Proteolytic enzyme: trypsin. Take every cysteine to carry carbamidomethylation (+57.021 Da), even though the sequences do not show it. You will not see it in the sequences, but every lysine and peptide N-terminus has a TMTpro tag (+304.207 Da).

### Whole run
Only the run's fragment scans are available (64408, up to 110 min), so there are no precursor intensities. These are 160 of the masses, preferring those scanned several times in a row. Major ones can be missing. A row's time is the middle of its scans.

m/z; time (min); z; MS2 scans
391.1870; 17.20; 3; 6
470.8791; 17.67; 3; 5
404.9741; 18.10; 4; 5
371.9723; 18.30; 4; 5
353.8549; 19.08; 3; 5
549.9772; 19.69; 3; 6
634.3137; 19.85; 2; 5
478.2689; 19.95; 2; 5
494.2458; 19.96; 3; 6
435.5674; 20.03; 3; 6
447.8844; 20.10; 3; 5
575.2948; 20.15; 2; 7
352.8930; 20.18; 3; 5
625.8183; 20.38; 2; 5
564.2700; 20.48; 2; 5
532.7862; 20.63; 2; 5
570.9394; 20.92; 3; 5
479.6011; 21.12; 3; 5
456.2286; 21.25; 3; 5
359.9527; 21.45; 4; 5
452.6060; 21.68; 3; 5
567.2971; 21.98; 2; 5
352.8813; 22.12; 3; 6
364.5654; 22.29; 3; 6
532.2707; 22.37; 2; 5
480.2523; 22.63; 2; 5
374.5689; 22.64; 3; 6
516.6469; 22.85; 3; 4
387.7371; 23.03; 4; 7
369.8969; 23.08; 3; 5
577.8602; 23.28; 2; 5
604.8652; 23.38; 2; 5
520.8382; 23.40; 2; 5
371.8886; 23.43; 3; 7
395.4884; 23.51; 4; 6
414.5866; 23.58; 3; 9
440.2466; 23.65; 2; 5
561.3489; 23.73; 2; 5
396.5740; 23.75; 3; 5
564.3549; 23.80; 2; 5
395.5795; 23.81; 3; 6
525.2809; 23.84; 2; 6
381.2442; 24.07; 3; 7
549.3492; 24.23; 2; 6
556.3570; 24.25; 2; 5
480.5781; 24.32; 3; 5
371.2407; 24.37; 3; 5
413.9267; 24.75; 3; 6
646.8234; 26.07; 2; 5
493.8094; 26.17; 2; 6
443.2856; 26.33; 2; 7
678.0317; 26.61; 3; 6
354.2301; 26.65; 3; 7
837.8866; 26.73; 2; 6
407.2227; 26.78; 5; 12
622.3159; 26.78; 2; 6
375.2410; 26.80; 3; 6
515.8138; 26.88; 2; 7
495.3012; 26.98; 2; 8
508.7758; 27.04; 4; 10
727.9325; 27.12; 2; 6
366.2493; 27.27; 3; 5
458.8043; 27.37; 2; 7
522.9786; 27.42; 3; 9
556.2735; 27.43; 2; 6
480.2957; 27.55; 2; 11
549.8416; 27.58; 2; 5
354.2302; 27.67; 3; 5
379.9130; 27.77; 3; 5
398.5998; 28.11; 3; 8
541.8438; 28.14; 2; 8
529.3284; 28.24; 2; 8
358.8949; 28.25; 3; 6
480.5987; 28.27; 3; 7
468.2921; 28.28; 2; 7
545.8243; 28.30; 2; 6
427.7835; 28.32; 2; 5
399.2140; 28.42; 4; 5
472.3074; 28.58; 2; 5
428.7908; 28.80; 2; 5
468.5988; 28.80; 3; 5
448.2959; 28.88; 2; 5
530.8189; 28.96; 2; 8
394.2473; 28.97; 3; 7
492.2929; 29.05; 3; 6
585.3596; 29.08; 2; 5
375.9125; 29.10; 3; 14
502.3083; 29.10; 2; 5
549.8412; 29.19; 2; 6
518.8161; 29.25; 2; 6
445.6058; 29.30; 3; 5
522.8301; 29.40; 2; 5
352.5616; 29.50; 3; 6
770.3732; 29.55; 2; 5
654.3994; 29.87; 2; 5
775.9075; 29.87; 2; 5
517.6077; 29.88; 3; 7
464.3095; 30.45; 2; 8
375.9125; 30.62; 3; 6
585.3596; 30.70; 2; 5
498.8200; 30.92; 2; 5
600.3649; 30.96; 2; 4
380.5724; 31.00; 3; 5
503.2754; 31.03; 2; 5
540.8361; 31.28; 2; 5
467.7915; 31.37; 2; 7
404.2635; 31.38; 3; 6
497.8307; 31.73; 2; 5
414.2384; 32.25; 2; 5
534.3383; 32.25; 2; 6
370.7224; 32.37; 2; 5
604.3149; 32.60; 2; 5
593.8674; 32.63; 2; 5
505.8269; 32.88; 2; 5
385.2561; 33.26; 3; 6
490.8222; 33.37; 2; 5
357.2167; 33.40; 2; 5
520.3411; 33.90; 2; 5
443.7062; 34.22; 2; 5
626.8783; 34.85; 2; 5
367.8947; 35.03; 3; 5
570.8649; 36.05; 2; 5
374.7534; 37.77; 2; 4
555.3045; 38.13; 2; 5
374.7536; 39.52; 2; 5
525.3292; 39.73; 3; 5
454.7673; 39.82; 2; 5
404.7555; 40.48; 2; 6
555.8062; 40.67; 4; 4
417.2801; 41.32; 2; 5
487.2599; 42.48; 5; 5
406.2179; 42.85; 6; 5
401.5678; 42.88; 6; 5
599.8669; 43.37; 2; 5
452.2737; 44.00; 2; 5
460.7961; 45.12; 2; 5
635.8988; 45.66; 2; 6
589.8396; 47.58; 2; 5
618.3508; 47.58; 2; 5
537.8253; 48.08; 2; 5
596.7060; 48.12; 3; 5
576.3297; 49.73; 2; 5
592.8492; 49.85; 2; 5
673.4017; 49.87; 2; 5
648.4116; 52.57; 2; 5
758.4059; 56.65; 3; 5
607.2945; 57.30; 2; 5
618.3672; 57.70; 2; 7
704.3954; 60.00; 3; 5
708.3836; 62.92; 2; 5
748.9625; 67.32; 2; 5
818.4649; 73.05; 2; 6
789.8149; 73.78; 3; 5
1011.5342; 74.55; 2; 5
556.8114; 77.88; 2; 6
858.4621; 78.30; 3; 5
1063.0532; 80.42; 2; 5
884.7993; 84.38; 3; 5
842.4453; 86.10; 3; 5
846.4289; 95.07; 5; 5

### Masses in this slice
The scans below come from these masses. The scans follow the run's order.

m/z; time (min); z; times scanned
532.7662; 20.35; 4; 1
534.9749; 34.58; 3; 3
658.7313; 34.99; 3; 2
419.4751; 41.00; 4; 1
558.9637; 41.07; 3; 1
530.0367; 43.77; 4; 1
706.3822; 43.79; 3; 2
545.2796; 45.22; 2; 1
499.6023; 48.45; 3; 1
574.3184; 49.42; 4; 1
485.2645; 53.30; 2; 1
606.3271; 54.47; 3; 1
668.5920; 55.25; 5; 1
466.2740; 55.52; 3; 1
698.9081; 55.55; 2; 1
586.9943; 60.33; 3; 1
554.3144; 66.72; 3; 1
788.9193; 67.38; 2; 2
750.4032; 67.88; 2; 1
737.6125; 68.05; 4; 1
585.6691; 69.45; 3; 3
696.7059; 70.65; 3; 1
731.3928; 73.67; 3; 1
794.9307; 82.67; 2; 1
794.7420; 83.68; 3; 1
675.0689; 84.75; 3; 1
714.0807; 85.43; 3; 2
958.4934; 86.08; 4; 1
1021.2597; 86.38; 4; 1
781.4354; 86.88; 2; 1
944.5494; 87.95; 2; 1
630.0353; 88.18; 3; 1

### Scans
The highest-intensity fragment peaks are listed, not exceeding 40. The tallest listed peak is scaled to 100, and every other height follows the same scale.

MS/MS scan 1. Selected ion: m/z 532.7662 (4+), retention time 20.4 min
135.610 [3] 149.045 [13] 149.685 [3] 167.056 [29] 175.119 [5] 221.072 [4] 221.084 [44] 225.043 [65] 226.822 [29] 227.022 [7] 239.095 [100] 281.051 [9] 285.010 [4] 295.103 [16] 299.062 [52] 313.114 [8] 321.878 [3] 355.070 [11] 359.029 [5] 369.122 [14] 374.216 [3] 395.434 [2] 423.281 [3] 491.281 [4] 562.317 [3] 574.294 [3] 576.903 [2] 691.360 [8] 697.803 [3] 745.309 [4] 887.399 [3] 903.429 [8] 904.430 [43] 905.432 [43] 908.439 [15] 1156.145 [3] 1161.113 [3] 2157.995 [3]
Putative peptide: unassigned

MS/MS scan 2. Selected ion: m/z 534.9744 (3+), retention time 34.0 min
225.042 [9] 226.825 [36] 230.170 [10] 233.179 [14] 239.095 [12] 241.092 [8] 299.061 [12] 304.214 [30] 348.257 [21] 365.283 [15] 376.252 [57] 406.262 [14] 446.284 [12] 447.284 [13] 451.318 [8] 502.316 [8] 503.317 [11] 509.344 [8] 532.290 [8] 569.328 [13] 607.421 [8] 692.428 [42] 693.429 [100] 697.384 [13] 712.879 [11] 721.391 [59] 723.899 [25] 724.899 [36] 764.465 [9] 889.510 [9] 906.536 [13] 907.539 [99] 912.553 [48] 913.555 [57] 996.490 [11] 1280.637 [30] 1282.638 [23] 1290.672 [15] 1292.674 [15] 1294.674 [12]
Putative peptide: TYQPSN[Deamidated]KR
Estimated confidence: low
Peak assignments: 607.42 y2, 304.21 y2²⁺, 906.54 y5, 406.26 b1, 569.33 b2, 697.38 b3, 996.49 b6, 889.51 y5-NH3

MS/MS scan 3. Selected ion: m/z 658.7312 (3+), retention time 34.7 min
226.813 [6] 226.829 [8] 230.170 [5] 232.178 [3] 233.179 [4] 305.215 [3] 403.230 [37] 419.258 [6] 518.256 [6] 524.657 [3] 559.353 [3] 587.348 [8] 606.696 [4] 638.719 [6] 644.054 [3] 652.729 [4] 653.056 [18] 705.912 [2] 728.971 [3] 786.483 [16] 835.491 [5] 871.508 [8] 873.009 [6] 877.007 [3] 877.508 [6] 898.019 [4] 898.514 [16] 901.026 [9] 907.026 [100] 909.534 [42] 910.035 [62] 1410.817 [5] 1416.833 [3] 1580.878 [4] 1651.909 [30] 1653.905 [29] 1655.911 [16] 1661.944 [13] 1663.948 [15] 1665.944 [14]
Putative peptide: GTKKEDVER
Estimated confidence: fairly high
Peak assignments: 403.23 y3, 518.26 y4, 728.97 b5²⁺, 786.48 b6²⁺, 652.73 parent-H2O³⁺, 653.06 parent-NH3³⁺, 305.22 intact tag

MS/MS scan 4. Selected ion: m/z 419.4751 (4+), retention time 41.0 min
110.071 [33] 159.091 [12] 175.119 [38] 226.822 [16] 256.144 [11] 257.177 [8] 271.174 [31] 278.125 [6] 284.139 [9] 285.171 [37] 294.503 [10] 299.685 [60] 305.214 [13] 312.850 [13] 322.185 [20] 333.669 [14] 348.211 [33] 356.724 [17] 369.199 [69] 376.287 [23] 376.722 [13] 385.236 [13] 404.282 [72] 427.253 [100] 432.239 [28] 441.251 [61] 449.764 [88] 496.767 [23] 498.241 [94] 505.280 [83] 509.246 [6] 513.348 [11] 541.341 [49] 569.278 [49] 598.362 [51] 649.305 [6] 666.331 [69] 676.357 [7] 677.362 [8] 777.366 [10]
Putative peptide: VHGPWQPAEGHR
Estimated confidence: high
Peak assignments: 175.12 y1, 369.20 y3, 498.24 y4, 569.28 y5, 666.33 y6, 333.67 y6²⁺, 404.28 b1, 541.34 b2, 271.17 b2²⁺, 598.36 b3, 299.69 b3²⁺, 348.21 b4²⁺, 441.25 b5²⁺, 505.28 b6²⁺, 649.31 y6-NH3, 777.37 y7-NH3, 496.77 b6-NH3²⁺, 376.29 a1, 513.35 a2, 256.14 int(PW-CO), 284.14 int(PW), 509.25 int(PWQP), 110.07 imm(H), 159.09 imm(W), 305.21 intact tag

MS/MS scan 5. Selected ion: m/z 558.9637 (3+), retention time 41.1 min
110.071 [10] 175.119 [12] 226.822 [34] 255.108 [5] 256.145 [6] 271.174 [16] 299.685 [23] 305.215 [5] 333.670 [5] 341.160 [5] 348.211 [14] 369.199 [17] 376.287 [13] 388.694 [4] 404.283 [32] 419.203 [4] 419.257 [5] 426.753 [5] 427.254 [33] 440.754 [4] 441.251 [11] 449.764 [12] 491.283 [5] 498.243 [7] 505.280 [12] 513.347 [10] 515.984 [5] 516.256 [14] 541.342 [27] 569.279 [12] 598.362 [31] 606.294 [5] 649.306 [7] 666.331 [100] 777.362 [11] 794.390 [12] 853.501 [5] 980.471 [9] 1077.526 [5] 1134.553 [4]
The same neutral mass as scan 4, in a different charge state and at about the same time. Shared peaks include scan 4's b5²⁺, b6²⁺, y1, y3, y4, y5, y6 and y6²⁺.
Putative peptide: VHGPWQPAEGHR
Estimated confidence: high
Peak assignments: 175.12 y1, 369.20 y3, 498.24 y4, 569.28 y5, 666.33 y6, 333.67 y6²⁺, 794.39 y7, 980.47 y8, 1077.53 y9, 1134.55 y10, 404.28 b1, 541.34 b2, 271.17 b2²⁺, 598.36 b3, 299.69 b3²⁺, 348.21 b4²⁺, 441.25 b5²⁺, 505.28 b6²⁺, 649.31 y6-NH3, 777.36 y7-NH3, 388.69 y7-H2O²⁺, 376.29 a1, 513.35 a2, 341.16 int(GPW), 110.07 imm(H), 305.22 intact tag

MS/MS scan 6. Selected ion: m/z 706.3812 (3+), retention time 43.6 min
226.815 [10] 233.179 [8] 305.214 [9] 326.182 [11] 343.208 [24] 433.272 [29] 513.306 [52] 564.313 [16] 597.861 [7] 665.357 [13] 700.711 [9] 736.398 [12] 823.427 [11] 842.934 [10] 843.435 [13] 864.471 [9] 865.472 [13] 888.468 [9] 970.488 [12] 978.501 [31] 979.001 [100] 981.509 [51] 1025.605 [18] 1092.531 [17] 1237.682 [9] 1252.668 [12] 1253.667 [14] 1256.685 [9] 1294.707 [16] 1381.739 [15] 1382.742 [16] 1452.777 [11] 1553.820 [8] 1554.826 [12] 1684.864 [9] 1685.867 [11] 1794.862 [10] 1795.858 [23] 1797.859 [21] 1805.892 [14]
Putative peptide: QMTASGPDYSKPAR
Estimated confidence: high
Peak assignments: 343.21 y3, 1025.61 y6, 513.31 y6²⁺, 1237.68 y8, 1294.71 y9, 1381.74 y10, 1452.78 y11, 1553.82 y12, 1684.86 y13, 842.93 y13²⁺, 433.27 b1, 564.31 b2, 665.36 b3, 736.40 b4, 823.43 b5, 1092.53 b8, 326.18 y3-NH3, 700.71 parent-NH3³⁺, 305.21 intact tag, 843.44 y13²⁺ 13C, 1382.74 y10 13C, 1554.83 y12 13C, 1685.87 y13 13C

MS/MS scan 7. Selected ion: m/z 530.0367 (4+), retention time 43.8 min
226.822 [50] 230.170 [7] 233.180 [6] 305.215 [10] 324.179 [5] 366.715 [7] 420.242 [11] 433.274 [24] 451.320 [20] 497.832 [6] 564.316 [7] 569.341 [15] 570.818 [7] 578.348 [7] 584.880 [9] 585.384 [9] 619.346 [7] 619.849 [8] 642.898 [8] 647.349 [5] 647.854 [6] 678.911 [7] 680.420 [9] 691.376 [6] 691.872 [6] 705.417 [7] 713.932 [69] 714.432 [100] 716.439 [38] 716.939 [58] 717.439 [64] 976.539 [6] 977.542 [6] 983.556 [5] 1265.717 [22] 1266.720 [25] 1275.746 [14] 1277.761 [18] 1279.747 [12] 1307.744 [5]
Putative peptide: QMTASGPDYSKPAR
Estimated confidence: fairly high
Peak assignments: 570.82 y7²⁺, 619.35 y8²⁺, 647.85 y9²⁺, 691.38 y10²⁺, 433.27 b1, 564.32 b2, 647.35 b3-H2O, 305.22 intact tag, 619.85 y8²⁺ 13C, 691.87 y10²⁺ 13C

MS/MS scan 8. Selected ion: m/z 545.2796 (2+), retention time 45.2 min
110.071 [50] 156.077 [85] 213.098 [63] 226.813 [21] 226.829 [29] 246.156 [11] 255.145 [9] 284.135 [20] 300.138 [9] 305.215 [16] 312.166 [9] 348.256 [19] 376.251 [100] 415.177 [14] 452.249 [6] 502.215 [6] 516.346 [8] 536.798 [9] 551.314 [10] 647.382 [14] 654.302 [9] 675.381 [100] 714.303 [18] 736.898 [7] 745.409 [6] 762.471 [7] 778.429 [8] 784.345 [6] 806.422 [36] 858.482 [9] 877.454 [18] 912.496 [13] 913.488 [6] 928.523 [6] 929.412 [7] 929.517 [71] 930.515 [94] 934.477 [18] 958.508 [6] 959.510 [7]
Putative peptide: APAMMAGH
Estimated confidence: high
Peak assignments: 156.08 y1, 213.10 y2, 284.14 y3, 415.18 y4, 714.30 y7, 376.25 b1, 675.38 b4, 806.42 b5, 877.45 b6, 934.48 b7, 348.26 a1, 516.35 a3, 647.38 a4, 778.43 a5, 300.14 int(PAM), 502.22 int(PAMMA), 110.07 imm(H), 305.22 intact tag

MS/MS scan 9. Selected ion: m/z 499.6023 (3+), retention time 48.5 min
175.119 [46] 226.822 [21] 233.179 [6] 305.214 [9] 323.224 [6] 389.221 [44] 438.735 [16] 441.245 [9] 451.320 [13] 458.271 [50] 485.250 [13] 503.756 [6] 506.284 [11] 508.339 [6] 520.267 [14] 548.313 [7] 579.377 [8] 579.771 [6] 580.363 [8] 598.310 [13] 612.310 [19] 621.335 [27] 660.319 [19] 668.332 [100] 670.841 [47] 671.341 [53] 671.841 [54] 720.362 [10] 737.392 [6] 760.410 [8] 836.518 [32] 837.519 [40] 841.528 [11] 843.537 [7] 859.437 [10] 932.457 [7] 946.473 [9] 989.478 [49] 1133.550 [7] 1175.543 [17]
Putative peptide: WGGDRYPSVR
Estimated confidence: high
Peak assignments: 175.12 y1, 458.27 y4, 621.34 y5, 389.22 y6²⁺, 503.76 y9²⁺, 548.31 b2, 720.36 b4, 438.74 b5²⁺, 520.27 b6²⁺, 612.31 b8²⁺, 441.25 y4-NH3, 760.41 y6-NH3, 932.46 y8-NH3, 989.48 y9-NH3, 859.44 b5-NH3, 305.21 intact tag

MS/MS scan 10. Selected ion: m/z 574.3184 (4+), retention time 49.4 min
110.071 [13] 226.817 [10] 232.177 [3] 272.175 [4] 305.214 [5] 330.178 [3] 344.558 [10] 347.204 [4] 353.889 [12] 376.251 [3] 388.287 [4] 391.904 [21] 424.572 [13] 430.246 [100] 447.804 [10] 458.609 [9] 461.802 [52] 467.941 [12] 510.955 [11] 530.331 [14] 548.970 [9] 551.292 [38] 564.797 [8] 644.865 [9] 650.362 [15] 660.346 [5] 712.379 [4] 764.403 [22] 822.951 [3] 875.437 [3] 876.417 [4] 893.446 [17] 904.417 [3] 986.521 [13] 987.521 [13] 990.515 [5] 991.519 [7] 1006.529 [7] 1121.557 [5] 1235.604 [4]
Putative peptide: AGGKHNDLENVGFTAR
Estimated confidence: high
Peak assignments: 347.20 y3, 551.29 y5, 650.36 y6, 764.40 y7, 893.45 y8, 1006.53 y9, 1121.56 y10, 1235.60 y11, 376.25 b1, 461.80 b4²⁺, 530.33 b5²⁺, 353.89 b5³⁺, 391.90 b6³⁺, 644.87 b7²⁺, 430.25 b7³⁺, 467.94 b8³⁺, 510.96 b9³⁺, 822.95 b10²⁺, 548.97 b10³⁺, 330.18 y3-NH3, 875.44 y8-H2O, 876.42 y8-NH3, 110.07 imm(H), 305.21 intact tag

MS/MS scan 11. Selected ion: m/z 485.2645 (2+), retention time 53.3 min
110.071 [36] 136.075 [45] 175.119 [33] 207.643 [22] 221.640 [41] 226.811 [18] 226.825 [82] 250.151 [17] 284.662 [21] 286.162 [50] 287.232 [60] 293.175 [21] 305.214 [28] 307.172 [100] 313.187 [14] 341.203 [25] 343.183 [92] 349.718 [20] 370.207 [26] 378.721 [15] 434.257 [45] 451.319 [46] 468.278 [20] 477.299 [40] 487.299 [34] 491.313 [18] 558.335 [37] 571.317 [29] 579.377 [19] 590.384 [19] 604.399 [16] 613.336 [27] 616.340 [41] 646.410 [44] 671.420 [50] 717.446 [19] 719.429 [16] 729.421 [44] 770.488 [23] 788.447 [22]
Putative peptide: no confident match

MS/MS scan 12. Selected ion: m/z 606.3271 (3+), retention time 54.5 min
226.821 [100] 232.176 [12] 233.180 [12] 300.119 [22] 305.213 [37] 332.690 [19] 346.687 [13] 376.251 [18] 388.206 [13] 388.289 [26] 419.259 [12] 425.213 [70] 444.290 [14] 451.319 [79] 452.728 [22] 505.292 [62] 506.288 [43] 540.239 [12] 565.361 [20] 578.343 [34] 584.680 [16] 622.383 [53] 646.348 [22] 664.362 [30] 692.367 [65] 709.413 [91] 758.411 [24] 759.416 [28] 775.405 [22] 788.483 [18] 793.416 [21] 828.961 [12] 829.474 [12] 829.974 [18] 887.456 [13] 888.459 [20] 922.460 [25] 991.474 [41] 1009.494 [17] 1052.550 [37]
Putative peptide: NSWTESVSGNK
Estimated confidence: high
Peak assignments: 451.32 y1, 565.36 y2, 622.38 y3, 709.41 y4, 419.26 b1, 506.29 b2, 692.37 b3, 793.42 b4, 922.46 b5, 1009.49 b6, 775.41 b4-H2O, 991.47 b6-H2O, 305.21 intact tag

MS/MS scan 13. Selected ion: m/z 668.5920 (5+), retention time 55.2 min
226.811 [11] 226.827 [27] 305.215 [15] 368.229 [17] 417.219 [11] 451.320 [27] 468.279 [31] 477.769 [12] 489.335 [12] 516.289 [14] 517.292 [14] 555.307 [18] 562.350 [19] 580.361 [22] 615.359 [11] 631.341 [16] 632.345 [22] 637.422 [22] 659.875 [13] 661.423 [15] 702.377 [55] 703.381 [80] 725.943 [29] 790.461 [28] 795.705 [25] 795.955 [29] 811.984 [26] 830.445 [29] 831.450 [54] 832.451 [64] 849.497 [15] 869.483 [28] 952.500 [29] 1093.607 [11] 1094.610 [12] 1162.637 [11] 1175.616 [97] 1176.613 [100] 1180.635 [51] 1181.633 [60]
Putative peptide: GTVVIEKDEHPKPDSTLEK
Estimated confidence: fairly high
Peak assignments: 451.32 y1, 580.36 y2, 1093.61 y7, 811.98 y9²⁺, 562.35 b3, 661.42 b4, 725.94 b8²⁺, 790.46 b9²⁺, 305.22 intact tag, 1094.61 y7 13C

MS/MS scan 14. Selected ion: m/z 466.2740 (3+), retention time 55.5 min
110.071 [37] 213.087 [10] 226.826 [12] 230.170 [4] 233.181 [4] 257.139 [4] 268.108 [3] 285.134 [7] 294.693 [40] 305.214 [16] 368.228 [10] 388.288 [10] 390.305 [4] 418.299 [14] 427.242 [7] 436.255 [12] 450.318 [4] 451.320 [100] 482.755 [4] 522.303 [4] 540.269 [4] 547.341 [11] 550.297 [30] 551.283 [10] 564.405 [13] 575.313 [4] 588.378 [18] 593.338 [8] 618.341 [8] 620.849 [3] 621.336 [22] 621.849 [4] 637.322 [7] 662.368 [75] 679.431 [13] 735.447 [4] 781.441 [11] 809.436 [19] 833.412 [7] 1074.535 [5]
Putative peptide: MNAPDIK
Estimated confidence: high
Peak assignments: 451.32 y1, 564.41 y2, 679.43 y3, 436.26 b1, 550.30 b2, 621.34 b3, 833.41 b5, 522.30 a2, 593.34 a3, 305.21 intact tag

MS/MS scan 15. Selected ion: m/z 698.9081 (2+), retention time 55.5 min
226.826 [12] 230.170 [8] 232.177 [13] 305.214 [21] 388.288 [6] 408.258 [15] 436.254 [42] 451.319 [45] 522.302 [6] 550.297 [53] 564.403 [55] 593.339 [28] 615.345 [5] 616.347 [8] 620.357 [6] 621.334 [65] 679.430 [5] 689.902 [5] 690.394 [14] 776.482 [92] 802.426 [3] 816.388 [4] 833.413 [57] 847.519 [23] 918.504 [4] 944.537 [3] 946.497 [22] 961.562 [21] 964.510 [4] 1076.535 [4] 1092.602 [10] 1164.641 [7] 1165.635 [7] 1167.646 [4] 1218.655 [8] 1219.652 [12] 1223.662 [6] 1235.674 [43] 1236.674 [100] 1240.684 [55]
Same neutral mass as scan 14, in a different charge state and at about the same time. The peaks in common include that scan's b1, b2, b3, b5, y1, y2 and y3.
Putative peptide: MNAPDIK
Estimated confidence: high
Peak assignments: 451.32 y1, 564.40 y2, 679.43 y3, 776.48 y4, 847.52 y5, 961.56 y6, 436.25 b1, 550.30 b2, 621.33 b3, 833.41 b5, 946.50 b6, 944.54 y6-NH3, 816.39 b5-NH3, 408.26 a1, 522.30 a2, 593.34 a3, 918.50 a6, 689.90 parent-H2O²⁺, 690.39 parent-NH3²⁺, 305.21 intact tag

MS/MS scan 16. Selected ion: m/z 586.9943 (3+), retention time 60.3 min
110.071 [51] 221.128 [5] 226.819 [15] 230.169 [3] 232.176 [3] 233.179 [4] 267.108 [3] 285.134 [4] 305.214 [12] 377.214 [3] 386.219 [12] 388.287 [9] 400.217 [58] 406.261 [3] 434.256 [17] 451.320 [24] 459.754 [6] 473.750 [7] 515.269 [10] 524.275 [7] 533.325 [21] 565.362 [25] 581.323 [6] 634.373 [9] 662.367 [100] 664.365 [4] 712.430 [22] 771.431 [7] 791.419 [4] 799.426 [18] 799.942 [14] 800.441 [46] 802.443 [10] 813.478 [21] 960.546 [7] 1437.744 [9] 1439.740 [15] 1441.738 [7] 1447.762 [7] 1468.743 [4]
Putative peptide: EVEHFTFNK
Estimated confidence: high
Peak assignments: 451.32 y1, 565.36 y2, 712.43 y3, 813.48 y4, 960.55 y5, 434.26 b1, 533.33 b2, 662.37 b3, 799.43 b4, 400.22 b4²⁺, 473.75 b5²⁺, 524.28 b6²⁺, 515.27 b6-H2O²⁺, 406.26 a1, 634.37 a3, 771.43 a4, 581.32 parent-NH3³⁺, 267.11 int(EH), 285.13 int(HF), 110.07 imm(H), 305.21 intact tag

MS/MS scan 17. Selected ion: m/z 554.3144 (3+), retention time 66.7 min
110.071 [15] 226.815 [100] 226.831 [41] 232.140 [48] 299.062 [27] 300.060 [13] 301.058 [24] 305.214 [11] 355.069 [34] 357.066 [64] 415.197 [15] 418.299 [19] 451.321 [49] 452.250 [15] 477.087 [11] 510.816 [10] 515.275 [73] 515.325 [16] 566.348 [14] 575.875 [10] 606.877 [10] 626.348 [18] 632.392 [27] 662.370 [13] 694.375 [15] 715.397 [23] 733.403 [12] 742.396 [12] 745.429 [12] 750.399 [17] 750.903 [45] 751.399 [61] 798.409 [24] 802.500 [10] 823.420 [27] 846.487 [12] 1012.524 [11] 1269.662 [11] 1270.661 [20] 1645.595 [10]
Putative peptide: IVDGLLRENDGR
Estimated confidence: fairly high
Peak assignments: 232.14 y2, 515.28 y9²⁺, 418.30 b1, 632.39 b3, 802.50 b5, 715.40 b10²⁺, 1012.52 y9-NH3, 305.21 intact tag

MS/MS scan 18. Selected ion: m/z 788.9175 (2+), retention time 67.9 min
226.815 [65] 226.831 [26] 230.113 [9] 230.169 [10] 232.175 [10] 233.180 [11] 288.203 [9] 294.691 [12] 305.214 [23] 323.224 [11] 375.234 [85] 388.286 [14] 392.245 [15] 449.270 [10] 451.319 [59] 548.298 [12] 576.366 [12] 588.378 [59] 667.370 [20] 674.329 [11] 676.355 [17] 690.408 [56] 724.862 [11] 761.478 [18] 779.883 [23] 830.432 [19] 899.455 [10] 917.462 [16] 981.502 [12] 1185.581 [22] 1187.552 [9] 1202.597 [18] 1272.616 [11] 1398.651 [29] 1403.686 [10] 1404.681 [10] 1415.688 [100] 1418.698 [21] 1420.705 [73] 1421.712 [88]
Putative peptide: SGFAYSIGDSIR
Estimated confidence: high
Peak assignments: 288.20 y2, 375.23 y3, 981.50 y9, 1185.58 y11, 392.25 b1, 449.27 b2, 667.37 b4, 830.43 b5, 917.46 b6, 1202.60 b9, 899.46 b6-H2O, 305.21 intact tag

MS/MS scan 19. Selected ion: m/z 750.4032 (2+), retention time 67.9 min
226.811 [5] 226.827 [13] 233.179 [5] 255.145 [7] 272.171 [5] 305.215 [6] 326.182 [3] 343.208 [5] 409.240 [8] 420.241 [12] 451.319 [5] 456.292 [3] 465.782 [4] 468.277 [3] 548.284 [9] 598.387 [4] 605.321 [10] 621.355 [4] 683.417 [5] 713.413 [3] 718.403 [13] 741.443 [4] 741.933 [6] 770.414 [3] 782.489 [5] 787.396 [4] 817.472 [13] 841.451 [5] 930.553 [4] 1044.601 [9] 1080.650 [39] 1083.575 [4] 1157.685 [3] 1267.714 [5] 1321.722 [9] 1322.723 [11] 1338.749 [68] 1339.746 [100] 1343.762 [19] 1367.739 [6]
Putative peptide: YGFN[Deamidated]DFK
Estimated confidence: low
Peak assignments: 451.32 y1, 598.39 y2, 713.41 y3, 468.28 b1, 787.40 b4, 305.22 intact tag

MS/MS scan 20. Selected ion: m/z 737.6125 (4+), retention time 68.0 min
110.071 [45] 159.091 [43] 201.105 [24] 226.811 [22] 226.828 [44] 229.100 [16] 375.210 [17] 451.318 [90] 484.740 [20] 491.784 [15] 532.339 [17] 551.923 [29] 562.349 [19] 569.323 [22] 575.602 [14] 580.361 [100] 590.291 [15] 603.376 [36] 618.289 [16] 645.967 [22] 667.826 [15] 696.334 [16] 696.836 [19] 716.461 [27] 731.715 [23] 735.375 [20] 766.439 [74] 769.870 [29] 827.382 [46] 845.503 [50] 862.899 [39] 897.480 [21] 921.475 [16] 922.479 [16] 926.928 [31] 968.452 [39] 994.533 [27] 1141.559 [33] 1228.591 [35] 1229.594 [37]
Putative peptide: YTHFDAGTHGFN[Deamidated]AQTPMWEK
Estimated confidence: high
Peak assignments: 451.32 y1, 580.36 y2, 766.44 y3, 897.48 y4, 994.53 y5, 569.32 b2, 484.74 b5²⁺, 667.83 b9²⁺, 696.33 b10²⁺, 769.87 b11²⁺, 827.38 b12²⁺, 551.92 b12³⁺, 862.90 b13²⁺, 575.60 b13³⁺, 926.93 b14²⁺, 618.29 b14³⁺, 562.35 y2-H2O, 375.21 y3-NH3²⁺, 696.84 y9-NH3²⁺, 590.29 b8-H2O²⁺, 968.45 b15-H2O²⁺, 201.11 int(PM-CO), 229.10 int(PM), 110.07 imm(H), 159.09 imm(W)

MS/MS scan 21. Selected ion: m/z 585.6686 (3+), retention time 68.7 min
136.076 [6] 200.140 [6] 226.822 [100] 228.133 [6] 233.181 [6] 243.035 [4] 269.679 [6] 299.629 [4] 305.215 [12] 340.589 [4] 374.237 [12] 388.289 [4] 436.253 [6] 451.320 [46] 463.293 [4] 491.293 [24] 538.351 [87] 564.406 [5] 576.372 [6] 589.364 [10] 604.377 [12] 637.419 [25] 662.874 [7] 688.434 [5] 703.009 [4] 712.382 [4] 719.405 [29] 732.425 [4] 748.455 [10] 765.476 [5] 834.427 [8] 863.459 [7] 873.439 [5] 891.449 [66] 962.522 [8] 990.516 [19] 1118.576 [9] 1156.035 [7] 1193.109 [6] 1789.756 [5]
Putative peptide: WIDN[Deamidated]GVQVSK
Estimated confidence: high
Peak assignments: 451.32 y1, 538.35 y2, 269.68 y2²⁺, 637.42 y3, 765.48 y4, 491.29 b1, 604.38 b2, 719.41 b3, 834.43 b4, 891.45 b5, 990.52 b6, 1118.58 b7, 748.46 y4-NH3, 374.24 y4-H2O²⁺, 873.44 b5-H2O, 463.29 a1, 863.46 a5, 962.52 a6, 200.14 int(VQ-CO), 228.13 int(VQ), 305.22 intact tag

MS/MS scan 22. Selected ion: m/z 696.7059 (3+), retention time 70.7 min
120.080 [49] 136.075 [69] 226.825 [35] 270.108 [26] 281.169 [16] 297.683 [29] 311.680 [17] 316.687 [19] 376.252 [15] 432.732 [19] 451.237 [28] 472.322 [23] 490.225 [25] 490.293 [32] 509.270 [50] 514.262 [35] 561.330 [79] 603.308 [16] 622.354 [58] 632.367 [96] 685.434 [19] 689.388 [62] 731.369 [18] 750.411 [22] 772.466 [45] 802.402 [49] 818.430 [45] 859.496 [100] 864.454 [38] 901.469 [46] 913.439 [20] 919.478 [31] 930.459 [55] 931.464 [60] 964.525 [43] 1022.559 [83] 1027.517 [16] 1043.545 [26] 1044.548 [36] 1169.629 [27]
Putative peptide: ANAAGETFYSSNVALIR
Estimated confidence: high
Peak assignments: 472.32 y4, 685.43 y6, 772.47 y7, 859.50 y8, 1022.56 y9, 1169.63 y10, 376.25 b1, 490.29 b2, 561.33 b3, 632.37 b4, 689.39 b5, 818.43 b6, 919.48 b7, 901.47 b7-H2O, 1044.55 parent²⁺, 120.08 imm(F), 136.08 imm(Y)

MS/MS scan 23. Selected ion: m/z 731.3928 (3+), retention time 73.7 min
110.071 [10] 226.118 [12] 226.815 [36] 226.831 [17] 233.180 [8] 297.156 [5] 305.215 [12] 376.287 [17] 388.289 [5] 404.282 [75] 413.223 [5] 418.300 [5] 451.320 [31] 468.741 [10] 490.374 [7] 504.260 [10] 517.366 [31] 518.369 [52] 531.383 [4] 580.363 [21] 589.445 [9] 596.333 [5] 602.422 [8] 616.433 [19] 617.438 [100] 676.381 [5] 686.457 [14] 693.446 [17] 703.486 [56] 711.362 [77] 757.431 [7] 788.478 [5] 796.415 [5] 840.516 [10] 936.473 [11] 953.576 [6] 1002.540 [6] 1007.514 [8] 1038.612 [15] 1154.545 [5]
Putative peptide: SGFDPQAM[Oxidation]PTFLEK
Estimated confidence: high
Peak assignments: 451.32 y1, 580.36 y2, 693.45 y3, 840.52 y4, 1038.61 y6, 596.33 b3, 711.36 b4, 936.47 b6, 1007.51 b7, 1154.55 b8, 297.16 int(PQA), 305.22 intact tag

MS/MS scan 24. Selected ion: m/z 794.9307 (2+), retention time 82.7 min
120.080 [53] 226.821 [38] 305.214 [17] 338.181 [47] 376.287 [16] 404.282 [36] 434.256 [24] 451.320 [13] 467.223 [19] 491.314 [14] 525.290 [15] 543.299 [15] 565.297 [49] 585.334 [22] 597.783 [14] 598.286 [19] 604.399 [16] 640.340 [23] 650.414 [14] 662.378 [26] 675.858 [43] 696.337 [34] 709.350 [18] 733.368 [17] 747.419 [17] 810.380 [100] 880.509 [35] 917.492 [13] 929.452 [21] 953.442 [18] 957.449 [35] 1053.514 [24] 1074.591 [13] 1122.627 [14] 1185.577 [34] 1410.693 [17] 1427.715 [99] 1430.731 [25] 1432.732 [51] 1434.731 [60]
Putative peptide: VSLFEIEEYR
Estimated confidence: high
Peak assignments: 338.18 y2, 467.22 y3, 709.35 y5, 1185.58 y9, 404.28 b1, 491.31 b2, 604.40 b3, 880.51 b5, 1122.63 b7, 376.29 a1, 120.08 imm(F), 305.21 intact tag
Looks chimeric with: EMMNFLPSNNLDDAPVLPTNDRPDR/4 at m/z 794.64, with 543.30 y4, 565.30 b2, 696.34 b3, 810.38 b4, 957.45 b5

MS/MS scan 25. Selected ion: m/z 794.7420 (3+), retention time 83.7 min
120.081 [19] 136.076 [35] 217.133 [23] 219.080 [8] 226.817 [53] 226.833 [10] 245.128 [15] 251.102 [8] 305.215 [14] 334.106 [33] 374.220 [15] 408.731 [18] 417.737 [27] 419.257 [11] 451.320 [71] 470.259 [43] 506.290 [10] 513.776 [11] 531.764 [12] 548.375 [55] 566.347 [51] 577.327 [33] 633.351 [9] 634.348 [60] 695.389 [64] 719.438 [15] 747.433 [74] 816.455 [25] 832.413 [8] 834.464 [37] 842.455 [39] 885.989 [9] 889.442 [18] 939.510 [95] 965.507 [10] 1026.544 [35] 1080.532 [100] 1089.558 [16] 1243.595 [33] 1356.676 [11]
Putative peptide: NSAGLSMDYLSPFEDK
Estimated confidence: high
Peak assignments: 451.32 y1, 566.35 y2, 695.39 y3, 842.46 y4, 939.51 y5, 470.26 y5²⁺, 1026.54 y6, 513.78 y6²⁺, 419.26 b1, 506.29 b2, 577.33 b3, 634.35 b4, 747.43 b5, 834.46 b6, 965.51 b7, 1080.53 b8, 1243.60 b9, 1356.68 b10, 816.46 b6-H2O, 719.44 a5, 217.13 int(PF-CO), 219.08 int(SM), 245.13 int(PF), 334.11 int(SMD), 120.08 imm(F), 136.08 imm(Y), 305.22 intact tag

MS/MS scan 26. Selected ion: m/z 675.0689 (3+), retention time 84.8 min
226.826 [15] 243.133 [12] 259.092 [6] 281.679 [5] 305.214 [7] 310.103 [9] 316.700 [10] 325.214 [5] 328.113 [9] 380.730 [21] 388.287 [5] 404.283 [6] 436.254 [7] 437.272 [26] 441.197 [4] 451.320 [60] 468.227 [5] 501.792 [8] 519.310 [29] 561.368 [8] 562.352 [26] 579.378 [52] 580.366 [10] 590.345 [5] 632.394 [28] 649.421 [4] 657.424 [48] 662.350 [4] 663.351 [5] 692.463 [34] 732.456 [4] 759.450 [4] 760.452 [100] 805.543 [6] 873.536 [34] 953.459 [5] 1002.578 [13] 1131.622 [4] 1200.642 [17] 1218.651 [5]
Putative peptide: VDLQLEESLLQK
Estimated confidence: high
Peak assignments: 451.32 y1, 579.38 y2, 692.46 y3, 805.54 y4, 404.28 b1, 519.31 b2, 632.39 b3, 760.45 b4, 873.54 b5, 1002.58 b6, 1131.62 b7, 1218.65 b8, 561.37 y2-H2O, 562.35 y2-NH3, 281.68 y2-NH3²⁺, 1200.64 b8-H2O, 732.46 a4, 243.13 int(LE), 259.09 int(EE), 305.21 intact tag

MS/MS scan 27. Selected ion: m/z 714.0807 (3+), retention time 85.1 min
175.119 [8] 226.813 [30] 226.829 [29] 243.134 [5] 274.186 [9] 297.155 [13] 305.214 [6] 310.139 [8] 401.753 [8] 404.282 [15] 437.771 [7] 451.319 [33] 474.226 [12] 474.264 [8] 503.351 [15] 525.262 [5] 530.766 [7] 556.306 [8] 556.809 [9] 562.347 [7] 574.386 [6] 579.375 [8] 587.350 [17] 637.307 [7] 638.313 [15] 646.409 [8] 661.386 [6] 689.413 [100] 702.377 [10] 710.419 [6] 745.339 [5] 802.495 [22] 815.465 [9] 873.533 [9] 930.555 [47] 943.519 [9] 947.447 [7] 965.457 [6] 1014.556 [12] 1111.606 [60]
Putative peptide: VVADIAGVPAQIN[Deamidated]IAEVR
Estimated confidence: high
Peak assignments: 175.12 y1, 274.19 y2, 474.26 y4, 587.35 y5, 702.38 y6, 815.47 y7, 943.52 y8, 1014.56 y9, 1111.61 y10, 556.31 y10²⁺, 404.28 b1, 503.35 b2, 574.39 b3, 689.41 b4, 802.50 b5, 873.53 b6, 930.56 b7, 297.16 int(PAQ), 525.26 int(PAQIN[Deamidated]), 305.21 intact tag, 556.81 y10²⁺ 13C

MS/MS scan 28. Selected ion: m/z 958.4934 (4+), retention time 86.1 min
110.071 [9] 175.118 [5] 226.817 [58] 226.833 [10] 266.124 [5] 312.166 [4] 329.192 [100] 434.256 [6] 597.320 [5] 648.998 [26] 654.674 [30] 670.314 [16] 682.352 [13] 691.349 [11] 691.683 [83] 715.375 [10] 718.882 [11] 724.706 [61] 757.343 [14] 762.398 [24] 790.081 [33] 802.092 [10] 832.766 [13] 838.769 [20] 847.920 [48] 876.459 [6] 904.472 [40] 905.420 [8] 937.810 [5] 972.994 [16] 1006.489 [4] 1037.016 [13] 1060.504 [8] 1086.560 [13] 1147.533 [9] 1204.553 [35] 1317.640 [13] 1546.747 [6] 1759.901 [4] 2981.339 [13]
Putative peptide: EYYEKDEELHQVLTQIGSGVFSPEDPGR
Estimated confidence: high
Peak assignments: 175.12 y1, 329.19 y3, 670.31 y6, 757.34 y7, 1060.50 y10, 1147.53 y11, 1204.55 y12, 1317.64 y13, 1546.75 y15, 434.26 b1, 597.32 b2, 718.88 b6²⁺, 847.92 b8²⁺, 972.99 b10²⁺, 649.00 b10³⁺, 1037.02 b11²⁺, 691.68 b11³⁺, 1086.56 b12²⁺, 724.71 b12³⁺, 762.40 b13³⁺, 838.77 b15³⁺, 876.46 b16³⁺, 312.17 y3-NH3, 266.12 int(HQ), 110.07 imm(H)

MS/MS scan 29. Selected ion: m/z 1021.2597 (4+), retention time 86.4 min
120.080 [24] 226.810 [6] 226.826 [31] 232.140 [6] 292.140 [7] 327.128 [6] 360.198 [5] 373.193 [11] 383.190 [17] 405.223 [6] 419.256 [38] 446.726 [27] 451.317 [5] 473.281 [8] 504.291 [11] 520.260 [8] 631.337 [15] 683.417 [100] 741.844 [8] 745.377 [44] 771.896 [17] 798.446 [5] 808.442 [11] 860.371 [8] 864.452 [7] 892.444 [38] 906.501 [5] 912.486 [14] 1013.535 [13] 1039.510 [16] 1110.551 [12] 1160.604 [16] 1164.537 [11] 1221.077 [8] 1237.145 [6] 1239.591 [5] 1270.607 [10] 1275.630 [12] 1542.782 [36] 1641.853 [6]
Putative peptide: NPDNFFAENEQAAFHPGHIVPGLDFTNDPLLQGR
Estimated confidence: high
Peak assignments: 232.14 y2, 360.20 y3, 473.28 y4, 683.42 y6, 798.45 y7, 912.49 y8, 1013.54 y9, 1160.60 y10, 1275.63 y11, 1542.78 y14, 771.90 y14²⁺, 1641.85 y15, 419.26 b1, 631.34 b3, 745.38 b4, 892.44 b5, 1039.51 b6, 1110.55 b7, 1239.59 b8, 1164.54 b18²⁺, 1221.08 b19²⁺, 1270.61 b20²⁺, 864.45 a5, 292.14 int(HPG), 327.13 int(PDN), 383.19 int(PGLD), 405.22 int(PGHI), 504.29 int(PGHIV), 120.08 imm(F)

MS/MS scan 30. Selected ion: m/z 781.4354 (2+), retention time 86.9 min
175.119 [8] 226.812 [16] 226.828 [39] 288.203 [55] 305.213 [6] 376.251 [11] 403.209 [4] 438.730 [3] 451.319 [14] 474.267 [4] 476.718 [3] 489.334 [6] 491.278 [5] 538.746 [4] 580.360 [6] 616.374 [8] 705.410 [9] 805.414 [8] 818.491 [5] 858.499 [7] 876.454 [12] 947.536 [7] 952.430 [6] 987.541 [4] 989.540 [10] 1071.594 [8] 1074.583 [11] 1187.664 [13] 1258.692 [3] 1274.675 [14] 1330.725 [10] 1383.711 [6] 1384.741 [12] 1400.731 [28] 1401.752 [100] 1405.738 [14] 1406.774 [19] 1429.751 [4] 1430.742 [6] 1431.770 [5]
Putative peptide: GEGWAAIVADLR
Estimated confidence: high
Peak assignments: 175.12 y1, 288.20 y2, 474.27 y4, 1071.59 y10, 491.28 b2, 805.41 b5, 876.45 b6, 989.54 b7, 1274.68 b10, 305.21 intact tag

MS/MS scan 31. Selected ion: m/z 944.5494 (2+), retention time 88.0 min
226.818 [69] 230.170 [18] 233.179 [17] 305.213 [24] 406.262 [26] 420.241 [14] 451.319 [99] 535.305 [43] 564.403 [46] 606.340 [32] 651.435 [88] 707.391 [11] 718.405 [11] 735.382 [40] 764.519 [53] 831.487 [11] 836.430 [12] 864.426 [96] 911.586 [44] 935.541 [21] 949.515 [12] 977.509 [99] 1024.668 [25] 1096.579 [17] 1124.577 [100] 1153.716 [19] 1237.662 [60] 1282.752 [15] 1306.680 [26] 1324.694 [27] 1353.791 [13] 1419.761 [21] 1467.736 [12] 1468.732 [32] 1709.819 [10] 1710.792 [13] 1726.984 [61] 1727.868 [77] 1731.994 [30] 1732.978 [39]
Putative peptide: TEAEELFLSLK
Estimated confidence: high
Peak assignments: 451.32 y1, 564.40 y2, 651.44 y3, 764.52 y4, 911.59 y5, 1024.67 y6, 1153.72 y7, 1282.75 y8, 1353.79 y9, 406.26 b1, 535.31 b2, 606.34 b3, 735.38 b4, 864.43 b5, 977.51 b6, 1124.58 b7, 1237.66 b8, 1324.69 b9, 1306.68 b9-H2O, 1419.76 b10-H2O, 707.39 a4, 836.43 a5, 949.52 a6, 1096.58 a7, 935.54 parent-H2O²⁺, 305.21 intact tag

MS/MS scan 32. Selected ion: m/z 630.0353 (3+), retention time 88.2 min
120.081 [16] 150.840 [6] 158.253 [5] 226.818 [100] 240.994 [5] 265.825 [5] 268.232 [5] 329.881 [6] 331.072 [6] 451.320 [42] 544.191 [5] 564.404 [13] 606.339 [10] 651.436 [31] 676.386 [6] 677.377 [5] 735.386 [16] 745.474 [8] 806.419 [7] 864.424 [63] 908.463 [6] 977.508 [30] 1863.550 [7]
The same neutral mass as scan 31, at another charge and at about the same time. The peaks in common include that scan's b3, b4, b5, b6, y1, y2 and y3.
Putative peptide: TEAEELFLSLK
Estimated confidence: high
Peak assignments: 451.32 y1, 564.40 y2, 651.44 y3, 606.34 b3, 735.39 b4, 864.42 b5, 977.51 b6, 120.08 imm(F)

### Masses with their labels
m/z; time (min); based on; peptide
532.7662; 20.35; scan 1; unknown
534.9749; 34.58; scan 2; TYQPSN[Deamidated]KR (only a guess)
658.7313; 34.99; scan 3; GTKKEDVER
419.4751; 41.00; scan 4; VHGPWQPAEGHR
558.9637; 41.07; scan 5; VHGPWQPAEGHR
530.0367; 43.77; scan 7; QMTASGPDYSKPAR
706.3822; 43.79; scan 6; QMTASGPDYSKPAR
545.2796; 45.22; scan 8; APAMMAGH
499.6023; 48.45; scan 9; WGGDRYPSVR
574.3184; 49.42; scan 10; AGGKHNDLENVGFTAR
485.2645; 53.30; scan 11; unknown
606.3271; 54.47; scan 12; NSWTESVSGNK
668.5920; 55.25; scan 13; GTVVIEKDEHPKPDSTLEK
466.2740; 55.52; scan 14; MNAPDIK
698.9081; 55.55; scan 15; MNAPDIK
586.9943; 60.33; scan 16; EVEHFTFNK
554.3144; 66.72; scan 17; IVDGLLRENDGR
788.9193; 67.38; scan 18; SGFAYSIGDSIR
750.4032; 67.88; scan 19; YGFN[Deamidated]DFK (only a guess)
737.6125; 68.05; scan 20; YTHFDAGTHGFN[Deamidated]AQTPMWEK
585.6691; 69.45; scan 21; WIDN[Deamidated]GVQVSK
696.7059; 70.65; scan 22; ANAAGETFYSSNVALIR
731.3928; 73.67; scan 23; SGFDPQAM[Oxidation]PTFLEK
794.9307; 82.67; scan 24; VSLFEIEEYR
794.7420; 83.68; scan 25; NSAGLSMDYLSPFEDK
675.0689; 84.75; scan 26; VDLQLEESLLQK
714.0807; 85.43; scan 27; VVADIAGVPAQIN[Deamidated]IAEVR
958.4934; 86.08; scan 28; EYYEKDEELHQVLTQIGSGVFSPEDPGR
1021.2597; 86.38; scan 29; NPDNFFAENEQAAFHPGHIVPGLDFTNDPLLQGR
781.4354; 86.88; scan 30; GEGWAAIVADLR
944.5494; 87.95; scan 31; TEAEELFLSLK
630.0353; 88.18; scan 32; TEAEELFLSLK